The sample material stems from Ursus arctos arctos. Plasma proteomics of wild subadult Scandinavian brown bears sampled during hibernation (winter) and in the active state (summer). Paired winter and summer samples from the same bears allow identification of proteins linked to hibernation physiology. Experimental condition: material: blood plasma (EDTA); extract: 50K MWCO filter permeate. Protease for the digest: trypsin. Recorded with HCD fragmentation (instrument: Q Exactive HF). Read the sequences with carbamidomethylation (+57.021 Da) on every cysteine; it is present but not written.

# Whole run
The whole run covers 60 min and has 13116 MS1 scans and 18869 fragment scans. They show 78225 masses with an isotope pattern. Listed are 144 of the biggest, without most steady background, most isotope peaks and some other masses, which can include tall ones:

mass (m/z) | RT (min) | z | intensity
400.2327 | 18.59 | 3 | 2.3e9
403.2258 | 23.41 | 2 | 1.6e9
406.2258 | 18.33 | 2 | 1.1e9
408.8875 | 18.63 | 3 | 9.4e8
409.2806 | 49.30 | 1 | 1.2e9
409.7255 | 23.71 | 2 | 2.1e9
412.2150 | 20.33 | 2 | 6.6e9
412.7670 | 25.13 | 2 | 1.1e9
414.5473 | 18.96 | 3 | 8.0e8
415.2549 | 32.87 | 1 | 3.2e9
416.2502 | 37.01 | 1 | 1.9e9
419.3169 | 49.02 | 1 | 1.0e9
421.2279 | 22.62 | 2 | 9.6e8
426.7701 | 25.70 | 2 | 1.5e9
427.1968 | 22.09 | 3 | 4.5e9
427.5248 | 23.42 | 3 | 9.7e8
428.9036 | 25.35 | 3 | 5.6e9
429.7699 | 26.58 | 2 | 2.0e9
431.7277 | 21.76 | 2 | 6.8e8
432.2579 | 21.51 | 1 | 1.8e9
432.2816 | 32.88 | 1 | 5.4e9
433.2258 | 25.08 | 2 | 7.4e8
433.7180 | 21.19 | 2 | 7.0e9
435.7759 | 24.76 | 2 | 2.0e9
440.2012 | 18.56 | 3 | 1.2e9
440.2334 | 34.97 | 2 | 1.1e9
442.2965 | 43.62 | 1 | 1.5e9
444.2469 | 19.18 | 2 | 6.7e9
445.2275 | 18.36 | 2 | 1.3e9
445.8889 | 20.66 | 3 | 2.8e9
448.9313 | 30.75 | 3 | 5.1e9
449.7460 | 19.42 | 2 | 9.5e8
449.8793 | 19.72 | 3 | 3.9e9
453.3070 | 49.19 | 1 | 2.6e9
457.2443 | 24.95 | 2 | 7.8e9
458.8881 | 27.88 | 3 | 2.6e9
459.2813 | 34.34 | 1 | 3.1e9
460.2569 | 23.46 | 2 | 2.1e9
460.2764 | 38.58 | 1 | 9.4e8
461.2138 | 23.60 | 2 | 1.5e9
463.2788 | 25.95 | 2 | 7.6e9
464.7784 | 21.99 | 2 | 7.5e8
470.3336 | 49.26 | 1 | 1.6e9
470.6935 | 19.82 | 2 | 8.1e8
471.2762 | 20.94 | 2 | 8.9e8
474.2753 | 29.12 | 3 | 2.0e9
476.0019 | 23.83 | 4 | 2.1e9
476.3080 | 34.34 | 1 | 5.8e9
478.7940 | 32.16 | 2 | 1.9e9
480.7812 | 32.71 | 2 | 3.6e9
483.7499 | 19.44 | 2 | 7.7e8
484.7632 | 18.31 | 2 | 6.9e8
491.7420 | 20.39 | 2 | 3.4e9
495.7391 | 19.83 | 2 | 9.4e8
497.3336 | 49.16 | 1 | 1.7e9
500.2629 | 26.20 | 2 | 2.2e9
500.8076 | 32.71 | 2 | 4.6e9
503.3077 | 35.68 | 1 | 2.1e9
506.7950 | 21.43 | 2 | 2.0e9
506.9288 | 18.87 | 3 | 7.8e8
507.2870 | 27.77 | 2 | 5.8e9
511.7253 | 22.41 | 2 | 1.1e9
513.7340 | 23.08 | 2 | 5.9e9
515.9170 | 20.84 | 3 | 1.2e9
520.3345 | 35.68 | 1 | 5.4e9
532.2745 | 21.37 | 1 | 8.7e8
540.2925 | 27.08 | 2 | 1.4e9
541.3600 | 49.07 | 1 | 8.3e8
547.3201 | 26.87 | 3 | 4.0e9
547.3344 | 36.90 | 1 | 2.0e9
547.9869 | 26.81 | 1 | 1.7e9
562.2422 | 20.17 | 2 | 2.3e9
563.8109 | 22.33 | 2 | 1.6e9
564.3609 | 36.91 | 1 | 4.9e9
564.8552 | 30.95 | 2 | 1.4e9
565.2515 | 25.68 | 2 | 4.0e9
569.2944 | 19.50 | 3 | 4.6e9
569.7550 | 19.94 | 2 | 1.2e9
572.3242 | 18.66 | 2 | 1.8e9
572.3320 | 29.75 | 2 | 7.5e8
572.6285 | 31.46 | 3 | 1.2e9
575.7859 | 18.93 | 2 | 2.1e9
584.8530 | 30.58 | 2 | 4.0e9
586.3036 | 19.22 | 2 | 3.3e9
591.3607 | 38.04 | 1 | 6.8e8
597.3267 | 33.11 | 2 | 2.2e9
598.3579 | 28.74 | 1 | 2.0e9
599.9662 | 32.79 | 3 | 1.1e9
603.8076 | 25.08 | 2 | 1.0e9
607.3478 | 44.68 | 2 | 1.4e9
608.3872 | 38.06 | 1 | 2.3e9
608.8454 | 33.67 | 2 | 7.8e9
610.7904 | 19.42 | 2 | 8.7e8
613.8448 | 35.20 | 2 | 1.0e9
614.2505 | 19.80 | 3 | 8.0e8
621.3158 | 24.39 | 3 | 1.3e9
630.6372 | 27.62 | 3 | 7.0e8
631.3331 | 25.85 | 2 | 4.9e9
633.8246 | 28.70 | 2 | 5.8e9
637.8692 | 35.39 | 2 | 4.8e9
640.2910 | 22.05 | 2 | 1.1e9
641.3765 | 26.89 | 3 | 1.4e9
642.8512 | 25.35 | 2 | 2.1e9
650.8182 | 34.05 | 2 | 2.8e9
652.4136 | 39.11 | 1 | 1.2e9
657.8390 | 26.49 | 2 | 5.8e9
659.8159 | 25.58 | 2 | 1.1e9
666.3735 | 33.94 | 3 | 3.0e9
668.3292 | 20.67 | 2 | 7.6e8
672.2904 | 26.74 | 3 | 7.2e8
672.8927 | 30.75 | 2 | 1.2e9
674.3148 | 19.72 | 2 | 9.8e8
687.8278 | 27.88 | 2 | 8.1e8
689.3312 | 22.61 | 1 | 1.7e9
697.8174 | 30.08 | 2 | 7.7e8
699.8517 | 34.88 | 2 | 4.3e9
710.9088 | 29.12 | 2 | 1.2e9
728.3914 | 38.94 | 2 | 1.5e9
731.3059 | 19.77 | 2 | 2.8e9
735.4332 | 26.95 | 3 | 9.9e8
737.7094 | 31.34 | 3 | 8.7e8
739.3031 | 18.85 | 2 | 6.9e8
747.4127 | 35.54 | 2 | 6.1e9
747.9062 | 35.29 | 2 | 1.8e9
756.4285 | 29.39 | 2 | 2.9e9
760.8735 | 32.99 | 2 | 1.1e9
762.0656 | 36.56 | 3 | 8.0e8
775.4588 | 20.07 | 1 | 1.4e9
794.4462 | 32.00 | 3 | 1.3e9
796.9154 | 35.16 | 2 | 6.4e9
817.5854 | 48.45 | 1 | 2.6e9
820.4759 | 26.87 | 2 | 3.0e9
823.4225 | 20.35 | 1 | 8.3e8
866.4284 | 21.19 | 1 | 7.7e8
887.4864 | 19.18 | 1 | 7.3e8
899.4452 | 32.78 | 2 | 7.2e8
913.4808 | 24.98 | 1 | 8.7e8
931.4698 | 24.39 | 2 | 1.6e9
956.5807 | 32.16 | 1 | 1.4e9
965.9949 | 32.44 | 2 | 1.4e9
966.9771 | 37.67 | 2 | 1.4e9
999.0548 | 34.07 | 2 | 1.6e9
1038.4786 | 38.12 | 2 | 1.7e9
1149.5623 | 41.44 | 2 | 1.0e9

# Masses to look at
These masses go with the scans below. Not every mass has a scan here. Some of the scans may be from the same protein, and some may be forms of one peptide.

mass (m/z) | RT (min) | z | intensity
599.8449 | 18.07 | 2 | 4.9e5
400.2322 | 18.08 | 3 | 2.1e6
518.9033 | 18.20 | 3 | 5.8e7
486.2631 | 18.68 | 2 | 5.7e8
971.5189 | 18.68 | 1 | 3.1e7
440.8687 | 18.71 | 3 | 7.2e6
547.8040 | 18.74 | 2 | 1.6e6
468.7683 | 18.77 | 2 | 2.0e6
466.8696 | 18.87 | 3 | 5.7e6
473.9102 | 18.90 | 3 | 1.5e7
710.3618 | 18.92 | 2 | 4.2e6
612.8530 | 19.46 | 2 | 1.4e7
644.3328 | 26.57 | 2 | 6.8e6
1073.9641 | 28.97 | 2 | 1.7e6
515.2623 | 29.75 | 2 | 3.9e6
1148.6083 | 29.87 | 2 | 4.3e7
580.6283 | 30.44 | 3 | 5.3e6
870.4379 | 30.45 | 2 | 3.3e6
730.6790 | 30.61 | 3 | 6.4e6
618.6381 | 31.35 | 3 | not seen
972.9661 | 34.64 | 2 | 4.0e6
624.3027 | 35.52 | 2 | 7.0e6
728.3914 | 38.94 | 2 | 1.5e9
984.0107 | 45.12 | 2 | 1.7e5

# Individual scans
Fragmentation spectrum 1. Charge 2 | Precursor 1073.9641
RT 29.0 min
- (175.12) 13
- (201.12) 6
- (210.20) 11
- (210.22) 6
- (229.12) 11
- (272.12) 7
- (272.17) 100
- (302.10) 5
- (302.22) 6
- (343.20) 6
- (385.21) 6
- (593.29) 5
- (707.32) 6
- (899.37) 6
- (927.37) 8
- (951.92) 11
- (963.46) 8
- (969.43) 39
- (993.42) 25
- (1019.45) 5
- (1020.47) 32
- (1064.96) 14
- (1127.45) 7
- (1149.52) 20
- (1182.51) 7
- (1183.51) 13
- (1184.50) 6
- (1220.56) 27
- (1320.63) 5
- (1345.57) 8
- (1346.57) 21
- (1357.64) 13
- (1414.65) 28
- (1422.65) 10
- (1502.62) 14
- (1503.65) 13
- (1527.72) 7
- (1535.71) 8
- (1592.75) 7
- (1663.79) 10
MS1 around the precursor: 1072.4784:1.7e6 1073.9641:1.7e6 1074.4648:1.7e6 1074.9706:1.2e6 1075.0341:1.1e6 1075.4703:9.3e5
Peak labels: 175.12 (y1), 593.29 (y5), 963.46 (y8), 1020.47 (y9), 1149.52 (y10), 1220.56 (y11), 1357.64 (y12), 1414.65 (y13), 1527.72 (y14), 951.92 (y17^2+), 927.37 (b8), 1127.45 (b10), 899.37 (a8), 1064.96 (prec-H2O^2+)
Likeliest peptide: EDSCQLGHAEGPCLGMVMR - 99%
Protein: Protein AMBP (LOC103678663, A0A384DH26, Ursus maritimus)

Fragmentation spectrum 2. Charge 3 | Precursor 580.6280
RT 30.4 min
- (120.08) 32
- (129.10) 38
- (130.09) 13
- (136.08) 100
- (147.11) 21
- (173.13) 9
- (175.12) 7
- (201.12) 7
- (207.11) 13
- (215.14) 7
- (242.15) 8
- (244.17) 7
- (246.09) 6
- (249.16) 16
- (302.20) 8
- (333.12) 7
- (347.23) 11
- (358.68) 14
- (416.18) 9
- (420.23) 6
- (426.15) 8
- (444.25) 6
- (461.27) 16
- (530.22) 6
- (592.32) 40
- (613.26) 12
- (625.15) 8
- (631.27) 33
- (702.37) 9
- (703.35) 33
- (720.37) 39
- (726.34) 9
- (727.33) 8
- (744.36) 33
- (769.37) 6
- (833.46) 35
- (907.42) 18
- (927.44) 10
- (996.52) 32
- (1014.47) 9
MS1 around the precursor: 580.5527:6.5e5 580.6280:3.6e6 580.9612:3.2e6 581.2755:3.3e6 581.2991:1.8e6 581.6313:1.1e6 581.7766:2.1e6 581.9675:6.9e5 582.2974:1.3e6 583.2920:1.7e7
Peak labels: 147.11 (y1), 347.23 (y3), 461.27 (y4), 592.32 (y5), 720.37 (y6), 833.46 (y7), 996.52 (y8), 416.18 (b4), 530.22 (b5), 631.27 (b6), 744.36 (b7), 907.42 (b8), 129.10 (y1-H2O), 130.09 (y1-NH3), 444.25 (y4-NH3), 702.37 (y6-H2O), 703.35 (y6-NH3), 613.26 (b6-H2O), 726.34 (b7-H2O), 727.33 (b7-NH3), 173.13 (internal SL-CO), 201.12 (internal SL), 215.14 (internal TL), 242.15 (internal LQ), 246.09 (internal MN), 333.12 (internal MNS), 136.08 (imm(Y))
Likeliest peptide: DN(deam)GKNTLYLQMNSLK - 95%
Protein: Ig-like domain-containing protein (A0A452T3U3, Ursus maritimus)

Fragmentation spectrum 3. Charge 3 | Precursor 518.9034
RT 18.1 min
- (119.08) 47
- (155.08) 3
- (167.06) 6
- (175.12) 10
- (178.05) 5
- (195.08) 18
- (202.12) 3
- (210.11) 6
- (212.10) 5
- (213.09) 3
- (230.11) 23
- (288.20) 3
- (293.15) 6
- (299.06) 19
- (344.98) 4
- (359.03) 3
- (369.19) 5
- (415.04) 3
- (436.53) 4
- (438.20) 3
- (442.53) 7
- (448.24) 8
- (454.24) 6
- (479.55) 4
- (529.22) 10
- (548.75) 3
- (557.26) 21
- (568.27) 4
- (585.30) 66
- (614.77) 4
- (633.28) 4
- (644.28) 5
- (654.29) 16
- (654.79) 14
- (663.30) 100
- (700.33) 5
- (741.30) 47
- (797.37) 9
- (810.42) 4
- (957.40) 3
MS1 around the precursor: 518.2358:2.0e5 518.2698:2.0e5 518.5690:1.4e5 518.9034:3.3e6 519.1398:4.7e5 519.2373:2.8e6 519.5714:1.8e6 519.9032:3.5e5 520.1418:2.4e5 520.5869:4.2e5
Peak labels: 175.12 (y1), 288.20 (y2), 448.24 (y3), 585.30 (y4), 293.15 (y4^2+), 700.33 (y5), 797.37 (y6), 957.40 (y7), 557.26 (y8^2+), 614.77 (y9^2+), 663.30 (y10^2+), 442.53 (y10^3+), 230.11 (b2), 568.27 (y4-NH3), 548.75 (y8-NH3^2+), 654.29 (y10-H2O^2+), 654.79 (y10-NH3^2+), 212.10 (b2-H2O), 213.09 (b2-NH3), 741.30 (b6-NH3), 202.12 (a2), 369.19 (internal PDR), 529.22 (internal PDRC)
Likeliest peptide: TQPDRCPDHCLR - 99%
Protein: Apolipoprotein A-II (APOA2, A0A384CVS6, Ursus maritimus)

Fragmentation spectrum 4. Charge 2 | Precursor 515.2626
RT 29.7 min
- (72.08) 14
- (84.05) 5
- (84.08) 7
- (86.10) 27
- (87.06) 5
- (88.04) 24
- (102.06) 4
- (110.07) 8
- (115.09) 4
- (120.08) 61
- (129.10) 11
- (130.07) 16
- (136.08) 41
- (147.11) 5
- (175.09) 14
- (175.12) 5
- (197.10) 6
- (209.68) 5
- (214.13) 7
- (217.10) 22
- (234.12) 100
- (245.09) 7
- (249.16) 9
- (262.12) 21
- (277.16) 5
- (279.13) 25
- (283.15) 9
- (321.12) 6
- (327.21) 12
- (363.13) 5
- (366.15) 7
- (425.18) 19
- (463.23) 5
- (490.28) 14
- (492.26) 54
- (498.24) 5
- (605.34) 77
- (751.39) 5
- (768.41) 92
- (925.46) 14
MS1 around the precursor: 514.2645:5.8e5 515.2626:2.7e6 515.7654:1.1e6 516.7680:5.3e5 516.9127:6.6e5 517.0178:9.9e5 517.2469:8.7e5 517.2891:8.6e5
Peak labels: 279.13 (y2), 492.26 (y4), 605.34 (y5), 768.41 (y6), 262.12 (b2), 425.18 (b3), 751.39 (b6), 245.09 (b2-NH3), 87.06 (a1), 234.12 (a2), 214.13 (internal GR), 249.16 (internal YL-CO), 277.16 (internal YL), 327.21 (internal LGR), 490.28 (internal YLGR), 86.10 (imm(L/I)), 120.08 (imm(F)), 136.08 (imm(Y))
Likeliest peptide: NFYLGRPY - 95%
Protein: Inter-alpha-trypsin inhibitor heavy chain 4 (ITIH4, A0A452RB11, Ursus americanus)

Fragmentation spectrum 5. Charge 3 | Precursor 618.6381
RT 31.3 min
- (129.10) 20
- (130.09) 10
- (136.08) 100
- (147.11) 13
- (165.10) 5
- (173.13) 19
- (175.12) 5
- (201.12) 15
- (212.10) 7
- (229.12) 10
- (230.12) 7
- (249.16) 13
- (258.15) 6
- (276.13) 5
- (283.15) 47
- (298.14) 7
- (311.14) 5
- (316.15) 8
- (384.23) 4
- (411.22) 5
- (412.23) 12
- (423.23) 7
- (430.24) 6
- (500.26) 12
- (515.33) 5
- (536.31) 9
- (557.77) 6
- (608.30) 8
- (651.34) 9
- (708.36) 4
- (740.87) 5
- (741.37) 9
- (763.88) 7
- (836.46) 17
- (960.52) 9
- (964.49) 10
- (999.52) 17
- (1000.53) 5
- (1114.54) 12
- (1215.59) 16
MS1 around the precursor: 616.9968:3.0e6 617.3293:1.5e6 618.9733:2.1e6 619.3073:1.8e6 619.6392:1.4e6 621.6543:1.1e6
Peak labels: 147.11 (y1), 423.23 (y3), 536.31 (y4), 651.34 (y5), 836.46 (y7), 999.52 (y8), 500.26 (y8^2+), 1114.54 (y9), 557.77 (y9^2+), 1215.59 (y10), 608.30 (y10^2+), 708.36 (y12^2+), 311.14 (b2), 129.10 (y1-H2O), 130.09 (y1-NH3), 258.15 (y2-H2O), 763.88 (y13-NH3^2+), 283.15 (a2), 173.13 (internal TV-CO), 201.12 (internal TV), 212.10 (internal QT-H2O), 229.12 (internal DL), 230.12 (internal QT), 276.13 (internal FQ), 298.14 (internal VTD-H2O), 316.15 (internal VTD), 136.08 (imm(Y))
Likeliest peptide: YFQTVTDYGKDLFEK - 99%
Protein: Apolipoprotein A-II (APOA2, A0A384CVS6, Ursus maritimus)

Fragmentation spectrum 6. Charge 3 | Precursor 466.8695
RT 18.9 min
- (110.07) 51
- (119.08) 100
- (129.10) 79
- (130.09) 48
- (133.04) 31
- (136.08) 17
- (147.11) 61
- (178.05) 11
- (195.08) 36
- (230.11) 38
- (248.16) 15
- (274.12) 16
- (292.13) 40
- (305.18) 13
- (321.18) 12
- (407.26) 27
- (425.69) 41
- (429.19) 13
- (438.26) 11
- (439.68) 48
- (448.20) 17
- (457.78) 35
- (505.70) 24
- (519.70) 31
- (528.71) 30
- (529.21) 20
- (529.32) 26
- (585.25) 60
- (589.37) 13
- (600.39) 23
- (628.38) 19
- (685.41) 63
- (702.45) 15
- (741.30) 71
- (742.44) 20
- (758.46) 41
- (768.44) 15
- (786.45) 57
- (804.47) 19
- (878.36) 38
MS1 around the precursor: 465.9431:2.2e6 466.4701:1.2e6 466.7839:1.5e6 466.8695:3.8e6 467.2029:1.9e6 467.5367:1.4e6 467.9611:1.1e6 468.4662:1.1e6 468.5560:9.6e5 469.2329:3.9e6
Compared with scan 3, the neutral mass is about 156.10 Da lighter. The peaks in common include scan 3's b2. Shifted by that mass, divided by the ion's charge: that scan's y3 to 292.13 (y2 here), y4 to 429.19 (y3 here), y10^2+ to 585.25 (y9^2+ here).
Peak labels: 292.13 (y2), 429.19 (y3), 585.25 (y9^2+), 230.11 (b2), 274.12 (y2-H2O), 741.30 (b6-NH3), 529.21 (internal PDRC), 110.07 (imm(H)), 133.04 (imm(C(cam)))
Likeliest peptide: TQPDRCPDHCL - 65%; or other - 35%
Protein: Apolipoprotein A-II (APOA2, A0A384CVS6, Ursus maritimus), if the peptide is right

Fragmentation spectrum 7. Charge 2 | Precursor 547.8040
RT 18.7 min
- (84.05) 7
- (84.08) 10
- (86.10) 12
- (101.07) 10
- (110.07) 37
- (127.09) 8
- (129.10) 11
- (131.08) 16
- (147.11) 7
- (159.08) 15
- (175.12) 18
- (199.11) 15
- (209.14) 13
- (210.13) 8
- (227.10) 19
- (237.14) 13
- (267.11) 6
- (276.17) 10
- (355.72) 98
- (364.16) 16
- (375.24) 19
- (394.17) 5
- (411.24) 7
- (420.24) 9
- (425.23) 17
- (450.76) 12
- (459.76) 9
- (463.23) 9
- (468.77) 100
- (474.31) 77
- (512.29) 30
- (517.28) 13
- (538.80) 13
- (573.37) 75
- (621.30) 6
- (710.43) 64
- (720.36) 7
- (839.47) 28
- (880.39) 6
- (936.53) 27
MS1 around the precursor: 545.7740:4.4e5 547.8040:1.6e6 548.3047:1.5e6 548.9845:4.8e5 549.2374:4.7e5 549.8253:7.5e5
Peak labels: 175.12 (y1), 276.17 (y2), 375.24 (y3), 474.31 (y4), 573.37 (y5), 710.43 (y6), 355.72 (y6^2+), 839.47 (y7), 420.24 (y7^2+), 936.53 (y8), 468.77 (y8^2+), 512.29 (y9^2+), 159.08 (b2), 621.30 (b6), 411.24 (y7-H2O^2+), 459.76 (y8-H2O^2+), 131.08 (a2), 538.80 (prec-H2O^2+), 199.11 (internal PE-CO), 209.14 (internal HV-CO), 227.10 (internal PE), 237.14 (internal HV), 267.11 (internal EH), 364.16 (internal PEH), 463.23 (internal PEHV), 84.05 (imm(E-H2O)), 110.07 (imm(H))
Likeliest peptide: ASPEHVVVTR - 99%
Protein: Inter-alpha-trypsin inhibitor heavy chain 4 (ITIH4, A0A452RB11, Ursus americanus)

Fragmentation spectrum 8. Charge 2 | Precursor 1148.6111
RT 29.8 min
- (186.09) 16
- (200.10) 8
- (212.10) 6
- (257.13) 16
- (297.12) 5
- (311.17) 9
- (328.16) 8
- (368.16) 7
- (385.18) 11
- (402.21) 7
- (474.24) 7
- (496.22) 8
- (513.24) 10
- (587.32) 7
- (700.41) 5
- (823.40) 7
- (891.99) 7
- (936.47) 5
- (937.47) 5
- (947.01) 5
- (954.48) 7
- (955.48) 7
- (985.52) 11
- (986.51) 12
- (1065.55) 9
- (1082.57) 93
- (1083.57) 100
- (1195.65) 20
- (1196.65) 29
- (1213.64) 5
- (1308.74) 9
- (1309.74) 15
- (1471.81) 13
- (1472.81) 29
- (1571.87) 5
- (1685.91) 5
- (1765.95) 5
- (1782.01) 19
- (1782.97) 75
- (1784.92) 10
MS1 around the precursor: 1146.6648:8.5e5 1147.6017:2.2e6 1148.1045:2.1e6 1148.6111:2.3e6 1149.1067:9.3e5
Peak labels: 985.52 (y8), 1082.57 (y9), 1195.65 (y10), 186.09 (b2), 257.13 (b3), 385.18 (b4), 513.24 (b5), 1065.55 (y9-NH3), 368.16 (b4-NH3), 496.22 (b5-NH3), 1196.65 (b11-H2O), 200.10 (internal QA), 328.16 (internal QAQ), 1083.57 (y9 isotope)
Likeliest peptide: GQAQQLNVYVLPPPRDEMIK - 40%; or other - 60%

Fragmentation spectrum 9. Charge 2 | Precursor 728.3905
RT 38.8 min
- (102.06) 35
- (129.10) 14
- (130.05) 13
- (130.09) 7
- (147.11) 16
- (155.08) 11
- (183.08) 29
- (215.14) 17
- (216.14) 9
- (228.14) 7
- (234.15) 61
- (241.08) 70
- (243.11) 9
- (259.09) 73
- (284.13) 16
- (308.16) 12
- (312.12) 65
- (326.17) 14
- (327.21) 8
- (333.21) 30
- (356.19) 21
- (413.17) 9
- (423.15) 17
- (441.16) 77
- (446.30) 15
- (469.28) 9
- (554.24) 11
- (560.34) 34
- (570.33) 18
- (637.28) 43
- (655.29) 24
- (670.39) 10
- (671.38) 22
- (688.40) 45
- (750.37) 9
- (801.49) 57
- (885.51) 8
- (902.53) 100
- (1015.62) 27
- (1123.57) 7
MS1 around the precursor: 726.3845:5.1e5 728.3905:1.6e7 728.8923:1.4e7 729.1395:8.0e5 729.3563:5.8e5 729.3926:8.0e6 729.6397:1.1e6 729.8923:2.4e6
Peak labels: 147.11 (y1), 234.15 (y2), 333.21 (y3), 446.30 (y4), 560.34 (y5), 688.40 (y6), 801.49 (y7), 902.53 (y8), 1015.62 (y9), 183.08 (b2), 312.12 (b3), 441.16 (b4), 554.24 (b5), 655.29 (b6), 1123.57 (b10), 129.10 (y1-H2O), 130.09 (y1-NH3), 216.14 (y2-H2O), 670.39 (y6-H2O), 671.38 (y6-NH3), 885.51 (y8-NH3), 423.15 (b4-H2O), 637.28 (b6-H2O), 750.37 (b7-H2O), 155.08 (a2), 284.13 (a3), 413.17 (a4), 215.14 (internal LT), 228.14 (internal NL), 241.08 (internal EE-H2O), 243.11 (internal QN), 259.09 (internal EE), 327.21 (internal NLV), 356.19 (internal LQN), 469.28 (internal LQNL), 102.06 (imm(E))
Likeliest peptide: (pyro)-QAEELTLQNLVSK - 99%
Protein: Apolipoprotein A-II (APOA2, A0A384CVS6, Ursus maritimus)

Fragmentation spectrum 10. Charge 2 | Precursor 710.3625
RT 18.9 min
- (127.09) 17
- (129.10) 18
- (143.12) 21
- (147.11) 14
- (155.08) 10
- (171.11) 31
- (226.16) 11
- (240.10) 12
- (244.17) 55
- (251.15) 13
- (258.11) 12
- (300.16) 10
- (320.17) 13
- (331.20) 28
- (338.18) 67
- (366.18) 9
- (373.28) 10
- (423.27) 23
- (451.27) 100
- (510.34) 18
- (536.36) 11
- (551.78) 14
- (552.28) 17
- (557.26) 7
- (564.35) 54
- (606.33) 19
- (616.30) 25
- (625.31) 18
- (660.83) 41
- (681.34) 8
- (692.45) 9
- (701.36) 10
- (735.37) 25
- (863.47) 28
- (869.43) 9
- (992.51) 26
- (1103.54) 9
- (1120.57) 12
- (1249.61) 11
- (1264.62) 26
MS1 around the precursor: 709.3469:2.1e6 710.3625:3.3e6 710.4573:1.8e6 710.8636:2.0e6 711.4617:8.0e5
Peak labels: 147.11 (y1), 244.17 (y2), 331.20 (y3), 606.33 (y5), 735.37 (y6), 863.47 (y7), 992.51 (y8), 1120.57 (y9), 1249.61 (y10), 625.31 (y10^2+), 660.83 (y11^2+), 171.11 (b2), 300.16 (b3), 557.26 (b5), 129.10 (y1-H2O), 226.16 (y2-H2O), 1103.54 (y9-NH3), 551.78 (y9-H2O^2+), 552.28 (y9-NH3^2+), 616.30 (y10-H2O^2+), 143.12 (a2), 701.36 (prec-H2O^2+), 240.10 (internal EQ-H2O), 258.11 (internal EQ)
Likeliest peptide: VAEQEKEFQSPK - 99%
Protein: Inter-alpha-trypsin inhibitor heavy chain 4 (ITIH4, A0A452RB11, Ursus americanus)

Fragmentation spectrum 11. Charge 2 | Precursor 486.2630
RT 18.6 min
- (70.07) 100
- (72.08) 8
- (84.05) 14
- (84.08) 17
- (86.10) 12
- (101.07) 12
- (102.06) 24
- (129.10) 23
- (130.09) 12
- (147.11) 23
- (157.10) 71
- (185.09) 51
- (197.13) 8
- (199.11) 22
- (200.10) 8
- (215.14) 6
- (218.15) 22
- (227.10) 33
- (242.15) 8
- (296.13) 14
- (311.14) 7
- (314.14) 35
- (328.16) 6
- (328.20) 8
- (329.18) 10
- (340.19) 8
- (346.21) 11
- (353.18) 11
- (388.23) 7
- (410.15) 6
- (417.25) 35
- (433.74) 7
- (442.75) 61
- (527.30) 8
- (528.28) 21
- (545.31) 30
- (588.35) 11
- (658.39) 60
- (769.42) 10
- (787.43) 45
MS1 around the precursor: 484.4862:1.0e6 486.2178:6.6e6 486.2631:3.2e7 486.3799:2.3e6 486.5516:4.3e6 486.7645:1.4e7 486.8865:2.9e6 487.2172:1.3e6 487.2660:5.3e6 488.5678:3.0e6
Peak labels: 147.11 (y1), 218.15 (y2), 346.21 (y3), 417.25 (y4), 545.31 (y5), 658.39 (y6), 787.43 (y7), 442.75 (y8^2+), 185.09 (b2), 314.14 (b3), 129.10 (y1-H2O), 130.09 (y1-NH3), 328.20 (y3-H2O), 329.18 (y3-NH3), 528.28 (y5-NH3), 769.42 (y7-H2O), 433.74 (y8-H2O^2+), 296.13 (b3-H2O), 157.10 (a2), 199.11 (internal PE-CO), 200.10 (internal QA), 227.10 (internal PE), 242.15 (internal LQ), 328.16 (internal QAQ), 340.19 (internal PEL), 70.07 (imm(P)), 84.05 (imm(E-H2O)), 84.08 (imm(K-NH3)), 86.10 (imm(L/I)), 101.07 (imm(Q)), 102.06 (imm(E))
Likeliest peptide: SPELQAQAK - 99%
Protein: Apolipoprotein A-II (APOA2, A0A384CVS6, Ursus maritimus)

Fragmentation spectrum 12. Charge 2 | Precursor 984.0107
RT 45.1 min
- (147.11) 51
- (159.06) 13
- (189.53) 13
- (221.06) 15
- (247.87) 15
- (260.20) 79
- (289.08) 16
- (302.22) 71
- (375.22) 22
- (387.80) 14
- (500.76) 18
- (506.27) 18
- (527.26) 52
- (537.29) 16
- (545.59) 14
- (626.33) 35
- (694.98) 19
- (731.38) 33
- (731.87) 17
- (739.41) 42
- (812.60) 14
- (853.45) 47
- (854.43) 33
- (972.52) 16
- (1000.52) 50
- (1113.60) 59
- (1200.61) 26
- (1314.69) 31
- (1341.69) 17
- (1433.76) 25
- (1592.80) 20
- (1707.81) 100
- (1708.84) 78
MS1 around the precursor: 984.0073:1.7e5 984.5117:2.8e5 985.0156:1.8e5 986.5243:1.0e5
Peak labels: 147.11 (y1), 260.20 (y2), 375.22 (y3), 506.27 (y4), 1341.69 (y11), 527.26 (b5), 626.33 (b6), 739.41 (b7), 853.45 (b8), 1000.52 (b9), 500.76 (b9^2+), 1113.60 (b10), 1314.69 (b12), 731.38 (b13^2+), 1592.80 (b14), 1707.81 (b15), 854.43 (b15^2+)
Likeliest peptide: (+26)-RAGTDVINFLSNFMDLK - 70%; or other - 30%
Protein: Apolipoprotein A-II (APOA2, A0A384CVS6, Ursus maritimus), if the peptide is right

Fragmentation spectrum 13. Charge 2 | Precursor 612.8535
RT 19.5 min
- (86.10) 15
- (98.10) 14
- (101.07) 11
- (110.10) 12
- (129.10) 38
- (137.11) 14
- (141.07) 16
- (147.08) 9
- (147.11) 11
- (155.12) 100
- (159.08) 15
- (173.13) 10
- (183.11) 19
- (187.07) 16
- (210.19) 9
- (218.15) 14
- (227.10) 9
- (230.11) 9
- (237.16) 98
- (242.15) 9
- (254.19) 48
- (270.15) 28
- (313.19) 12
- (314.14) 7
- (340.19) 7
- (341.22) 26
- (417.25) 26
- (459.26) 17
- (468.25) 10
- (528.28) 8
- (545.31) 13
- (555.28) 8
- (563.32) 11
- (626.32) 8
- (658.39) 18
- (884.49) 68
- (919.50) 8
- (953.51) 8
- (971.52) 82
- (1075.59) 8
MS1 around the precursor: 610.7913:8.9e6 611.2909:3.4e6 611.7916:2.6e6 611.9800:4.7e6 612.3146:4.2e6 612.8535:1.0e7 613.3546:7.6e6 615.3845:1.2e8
Peak labels: -
Likeliest peptide: no confident match

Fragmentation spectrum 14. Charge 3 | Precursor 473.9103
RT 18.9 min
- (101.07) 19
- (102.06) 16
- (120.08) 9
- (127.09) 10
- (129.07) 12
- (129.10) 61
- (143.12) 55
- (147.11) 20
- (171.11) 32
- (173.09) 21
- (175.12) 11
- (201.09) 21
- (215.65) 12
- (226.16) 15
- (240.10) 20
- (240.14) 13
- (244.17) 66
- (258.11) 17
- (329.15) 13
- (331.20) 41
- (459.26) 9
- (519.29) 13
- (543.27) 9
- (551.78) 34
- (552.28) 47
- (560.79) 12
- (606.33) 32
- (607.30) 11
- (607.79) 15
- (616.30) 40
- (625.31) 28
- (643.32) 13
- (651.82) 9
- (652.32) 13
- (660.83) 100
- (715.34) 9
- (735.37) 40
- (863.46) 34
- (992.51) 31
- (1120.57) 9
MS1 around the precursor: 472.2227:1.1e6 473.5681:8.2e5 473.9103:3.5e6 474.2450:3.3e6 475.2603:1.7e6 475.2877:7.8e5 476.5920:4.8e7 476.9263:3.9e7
Same neutral mass as scan 10, in a different charge state and at about the same time. Recurring here: scan 10's y3, y5, y6, y7, y8, y9, y10^2+ and y11^2+.
Peak labels: 147.11 (y1), 244.17 (y2), 331.20 (y3), 459.26 (y4), 606.33 (y5), 735.37 (y6), 863.46 (y7), 992.51 (y8), 1120.57 (y9), 560.79 (y9^2+), 625.31 (y10^2+), 660.83 (y11^2+), 171.11 (b2), 129.10 (y1-H2O), 226.16 (y2-H2O), 551.78 (y9-H2O^2+), 552.28 (y9-NH3^2+), 616.30 (y10-H2O^2+), 651.82 (y11-H2O^2+), 652.32 (y11-NH3^2+), 143.12 (a2), 173.09 (internal AE-CO), 201.09 (internal AE), 240.10 (internal EQ-H2O), 258.11 (internal EQ), 329.15 (internal AEQ), 101.07 (imm(Q)), 102.06 (imm(E)), 120.08 (imm(F))
Likeliest peptide: VAEQEKEFQSPK - 99%
Protein: Inter-alpha-trypsin inhibitor heavy chain 4 (ITIH4, A0A452RB11, Ursus americanus)

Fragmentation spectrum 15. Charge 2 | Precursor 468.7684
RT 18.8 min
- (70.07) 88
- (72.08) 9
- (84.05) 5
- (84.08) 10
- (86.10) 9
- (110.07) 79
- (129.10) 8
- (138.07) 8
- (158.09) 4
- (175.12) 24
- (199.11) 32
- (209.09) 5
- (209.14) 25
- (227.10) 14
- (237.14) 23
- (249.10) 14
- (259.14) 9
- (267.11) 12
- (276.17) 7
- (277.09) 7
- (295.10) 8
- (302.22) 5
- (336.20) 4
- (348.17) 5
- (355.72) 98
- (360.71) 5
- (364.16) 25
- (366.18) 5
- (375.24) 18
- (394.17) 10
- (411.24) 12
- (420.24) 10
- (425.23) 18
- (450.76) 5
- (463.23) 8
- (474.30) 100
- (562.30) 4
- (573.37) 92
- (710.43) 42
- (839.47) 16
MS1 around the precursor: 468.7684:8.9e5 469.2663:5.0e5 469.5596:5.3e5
Against scan 7, the neutral mass is about 158.07 Da lighter. Shared peaks include scan 7's y2, y3, y4, y5, y6, y6^2+, y7 and y7^2+. Shifted by that mass: scan 7's b6 to 463.23 (b4 here).
Peak labels: 175.12 (y1), 276.17 (y2), 375.24 (y3), 474.30 (y4), 573.37 (y5), 710.43 (y6), 355.72 (y6^2+), 839.47 (y7), 420.24 (y7^2+), 227.10 (b2), 364.16 (b3), 463.23 (b4), 562.30 (b5), 158.09 (y1-NH3), 259.14 (y2-NH3), 411.24 (y7-H2O^2+), 209.09 (b2-H2O), 199.11 (a2), 209.14 (internal HV-CO), 237.14 (internal HV), 249.10 (internal EH-H2O), 267.11 (internal EH), 336.20 (internal HVV), 348.17 (internal EHV-H2O), 366.18 (internal EHV), 70.07 (imm(P)), 72.08 (imm(V)), 84.05 (imm(E-H2O)), 110.07 (imm(H))
Likeliest peptide: PEHVVVTR - 99%
Protein: Inter-alpha-trypsin inhibitor heavy chain 4 (ITIH4, A0A452RB11, Ursus americanus)

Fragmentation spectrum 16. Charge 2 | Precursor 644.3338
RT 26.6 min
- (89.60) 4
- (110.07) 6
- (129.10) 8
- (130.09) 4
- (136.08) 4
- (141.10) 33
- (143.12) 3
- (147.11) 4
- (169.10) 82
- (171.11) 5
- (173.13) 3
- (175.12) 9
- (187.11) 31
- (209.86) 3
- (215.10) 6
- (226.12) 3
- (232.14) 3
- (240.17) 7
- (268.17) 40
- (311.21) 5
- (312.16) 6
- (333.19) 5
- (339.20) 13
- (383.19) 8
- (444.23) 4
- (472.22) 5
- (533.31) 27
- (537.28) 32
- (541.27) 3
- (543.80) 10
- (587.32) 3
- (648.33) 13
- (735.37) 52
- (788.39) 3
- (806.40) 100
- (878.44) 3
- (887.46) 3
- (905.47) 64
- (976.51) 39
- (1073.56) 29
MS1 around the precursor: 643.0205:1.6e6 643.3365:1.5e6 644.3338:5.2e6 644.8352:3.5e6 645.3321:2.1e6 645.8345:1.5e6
Peak labels: 175.12 (y1), 232.14 (y2), 333.19 (y3), 533.31 (y5), 648.33 (y6), 735.37 (y7), 806.40 (y8), 905.47 (y9), 976.51 (y10), 1073.56 (y11), 537.28 (y11^2+), 215.10 (b2), 312.16 (b3), 383.19 (b4), 788.39 (y8-H2O), 887.46 (y9-H2O), 187.11 (a2), 141.10 (internal PA-CO), 143.12 (internal AV-CO), 169.10 (internal PA), 171.11 (internal AV), 268.17 (internal VPA), 339.20 (internal PAVA), 541.27 (internal PAVASD)
Likeliest peptide: DVPAVASDSITGR - 99%
Protein: Inter-alpha-trypsin inhibitor heavy chain 4 (ITIH4, A0A452RB11, Ursus americanus)

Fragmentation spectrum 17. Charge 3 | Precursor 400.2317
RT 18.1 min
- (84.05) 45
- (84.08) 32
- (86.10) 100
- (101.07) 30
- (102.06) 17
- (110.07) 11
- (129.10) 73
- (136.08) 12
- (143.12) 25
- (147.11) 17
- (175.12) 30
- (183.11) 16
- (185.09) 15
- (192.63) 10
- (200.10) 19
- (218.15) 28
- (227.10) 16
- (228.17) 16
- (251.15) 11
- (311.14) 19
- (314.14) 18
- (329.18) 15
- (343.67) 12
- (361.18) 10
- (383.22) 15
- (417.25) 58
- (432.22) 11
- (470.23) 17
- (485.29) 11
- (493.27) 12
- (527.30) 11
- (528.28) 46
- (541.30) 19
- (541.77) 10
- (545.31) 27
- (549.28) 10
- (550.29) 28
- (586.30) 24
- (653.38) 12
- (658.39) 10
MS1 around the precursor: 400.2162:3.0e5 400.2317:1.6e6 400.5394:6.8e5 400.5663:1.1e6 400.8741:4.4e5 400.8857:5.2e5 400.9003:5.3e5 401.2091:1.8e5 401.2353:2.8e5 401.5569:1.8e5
Against scan 11, this peptide measures about 227.16 Da heavier. The peaks in common include that scan's y1, y2, y4, y5 and y6. Moved by the same mass: that scan's b3 to 541.30 (b5 here).
Peak labels: 147.11 (y1), 218.15 (y2), 417.25 (y4), 545.31 (y5), 658.39 (y6), 228.17 (b2), 541.30 (b5), 129.10 (y1-H2O), 329.18 (y3-NH3), 528.28 (y5-NH3), 383.22 (b7-NH3^2+), 314.14 (internal SPE), 84.05 (imm(E-H2O)), 84.08 (imm(K-NH3)), 86.10 (imm(L/I)), 101.07 (imm(Q)), 102.06 (imm(E))
Likeliest peptide: VKSPELQAQAK - 99%
Protein: Apolipoprotein A-II (APOA2, A0A384CVS6, Ursus maritimus)

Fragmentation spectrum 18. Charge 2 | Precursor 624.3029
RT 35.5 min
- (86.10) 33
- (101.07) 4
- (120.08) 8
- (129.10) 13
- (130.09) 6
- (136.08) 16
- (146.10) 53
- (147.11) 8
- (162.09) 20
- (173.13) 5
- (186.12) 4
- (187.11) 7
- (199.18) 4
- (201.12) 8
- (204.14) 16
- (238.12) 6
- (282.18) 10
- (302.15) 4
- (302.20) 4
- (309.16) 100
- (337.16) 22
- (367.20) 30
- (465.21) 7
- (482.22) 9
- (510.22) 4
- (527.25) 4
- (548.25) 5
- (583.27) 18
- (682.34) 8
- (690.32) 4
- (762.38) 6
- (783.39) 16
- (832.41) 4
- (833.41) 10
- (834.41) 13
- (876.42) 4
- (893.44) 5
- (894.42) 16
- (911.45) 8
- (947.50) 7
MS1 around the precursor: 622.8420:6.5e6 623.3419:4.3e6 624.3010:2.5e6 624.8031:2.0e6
Peak labels: 147.11 (y1), 204.14 (y2), 367.20 (y3), 482.22 (y4), 583.27 (y5), 682.34 (y6), 783.39 (y7), 911.45 (y8), 337.16 (b2), 465.21 (b3), 129.10 (y1-H2O), 130.09 (y1-NH3), 186.12 (y2-H2O), 187.11 (y2-NH3), 893.44 (y8-H2O), 894.42 (y8-NH3), 548.25 (b4-H2O), 162.09 (a1), 309.16 (a2), 173.13 (internal TV-CO), 201.12 (internal TV), 101.07 (imm(Q)), 120.08 (imm(F)), 136.08 (imm(Y))
Likeliest peptide: (+26)-YFQTVTDYGK - 85%; or other - 15%
Protein: Apolipoprotein A-II (APOA2, A0A384CVS6, Ursus maritimus)

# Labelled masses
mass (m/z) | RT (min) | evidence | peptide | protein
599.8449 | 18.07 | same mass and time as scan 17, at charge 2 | VKSPELQAQAK | APOA2
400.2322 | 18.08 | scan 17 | VKSPELQAQAK | APOA2
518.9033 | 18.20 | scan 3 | TQPDRCPDHCLR | APOA2
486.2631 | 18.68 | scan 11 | SPELQAQAK | APOA2
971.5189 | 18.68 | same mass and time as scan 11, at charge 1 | SPELQAQAK | APOA2
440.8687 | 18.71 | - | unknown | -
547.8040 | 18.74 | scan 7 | ASPEHVVVTR | ITIH4
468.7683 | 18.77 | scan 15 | PEHVVVTR | ITIH4
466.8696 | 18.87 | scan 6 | TQPDRCPDHCL (uncertain) | APOA2, if the peptide is right
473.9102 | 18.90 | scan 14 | VAEQEKEFQSPK | ITIH4
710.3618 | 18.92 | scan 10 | VAEQEKEFQSPK | ITIH4
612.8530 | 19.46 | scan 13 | unknown | -
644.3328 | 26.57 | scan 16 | DVPAVASDSITGR | ITIH4
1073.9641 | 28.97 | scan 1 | EDSCQLGHAEGPCLGMVMR | Protein AMBP (A0A384DH26)
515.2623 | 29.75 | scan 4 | NFYLGRPY | ITIH4
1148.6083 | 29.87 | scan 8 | GQAQQLNVYVLPPPRDEMIK (only a guess) | -
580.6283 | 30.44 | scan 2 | DN(deam)GKNTLYLQMNSLK | Ig-like domain-containing protein (A0A452T3U3)
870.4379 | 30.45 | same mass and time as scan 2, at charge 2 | DN(deam)GKNTLYLQMNSLK | Ig-like domain-containing protein (A0A452T3U3)
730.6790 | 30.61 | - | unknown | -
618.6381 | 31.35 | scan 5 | YFQTVTDYGKDLFEK | APOA2
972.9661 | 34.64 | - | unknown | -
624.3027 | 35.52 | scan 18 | (+26)-YFQTVTDYGK | APOA2
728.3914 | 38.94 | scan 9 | (pyro)-QAEELTLQNLVSK | APOA2
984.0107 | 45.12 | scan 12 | (+26)-RAGTDVINFLSNFMDLK (uncertain) | APOA2, if the peptide is right

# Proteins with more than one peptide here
- Scans 3, 5, 9, 11, 17 and 18: 6 peptides of Apolipoprotein A-II (APOA2, A0A384CVS6, Ursus maritimus). These scans cover residues 24-62 and 95-106 of its 111 residues. Scans 6 and 12 may belong here too.
- Scans 4, 7, 10, 14, 15 and 16: 5 peptides of Inter-alpha-trypsin inhibitor heavy chain 4 (ITIH4, A0A452RB11, Ursus americanus). These scans cover residues 525-536, 618-625, 698-710 and 810-819 of its 944 residues.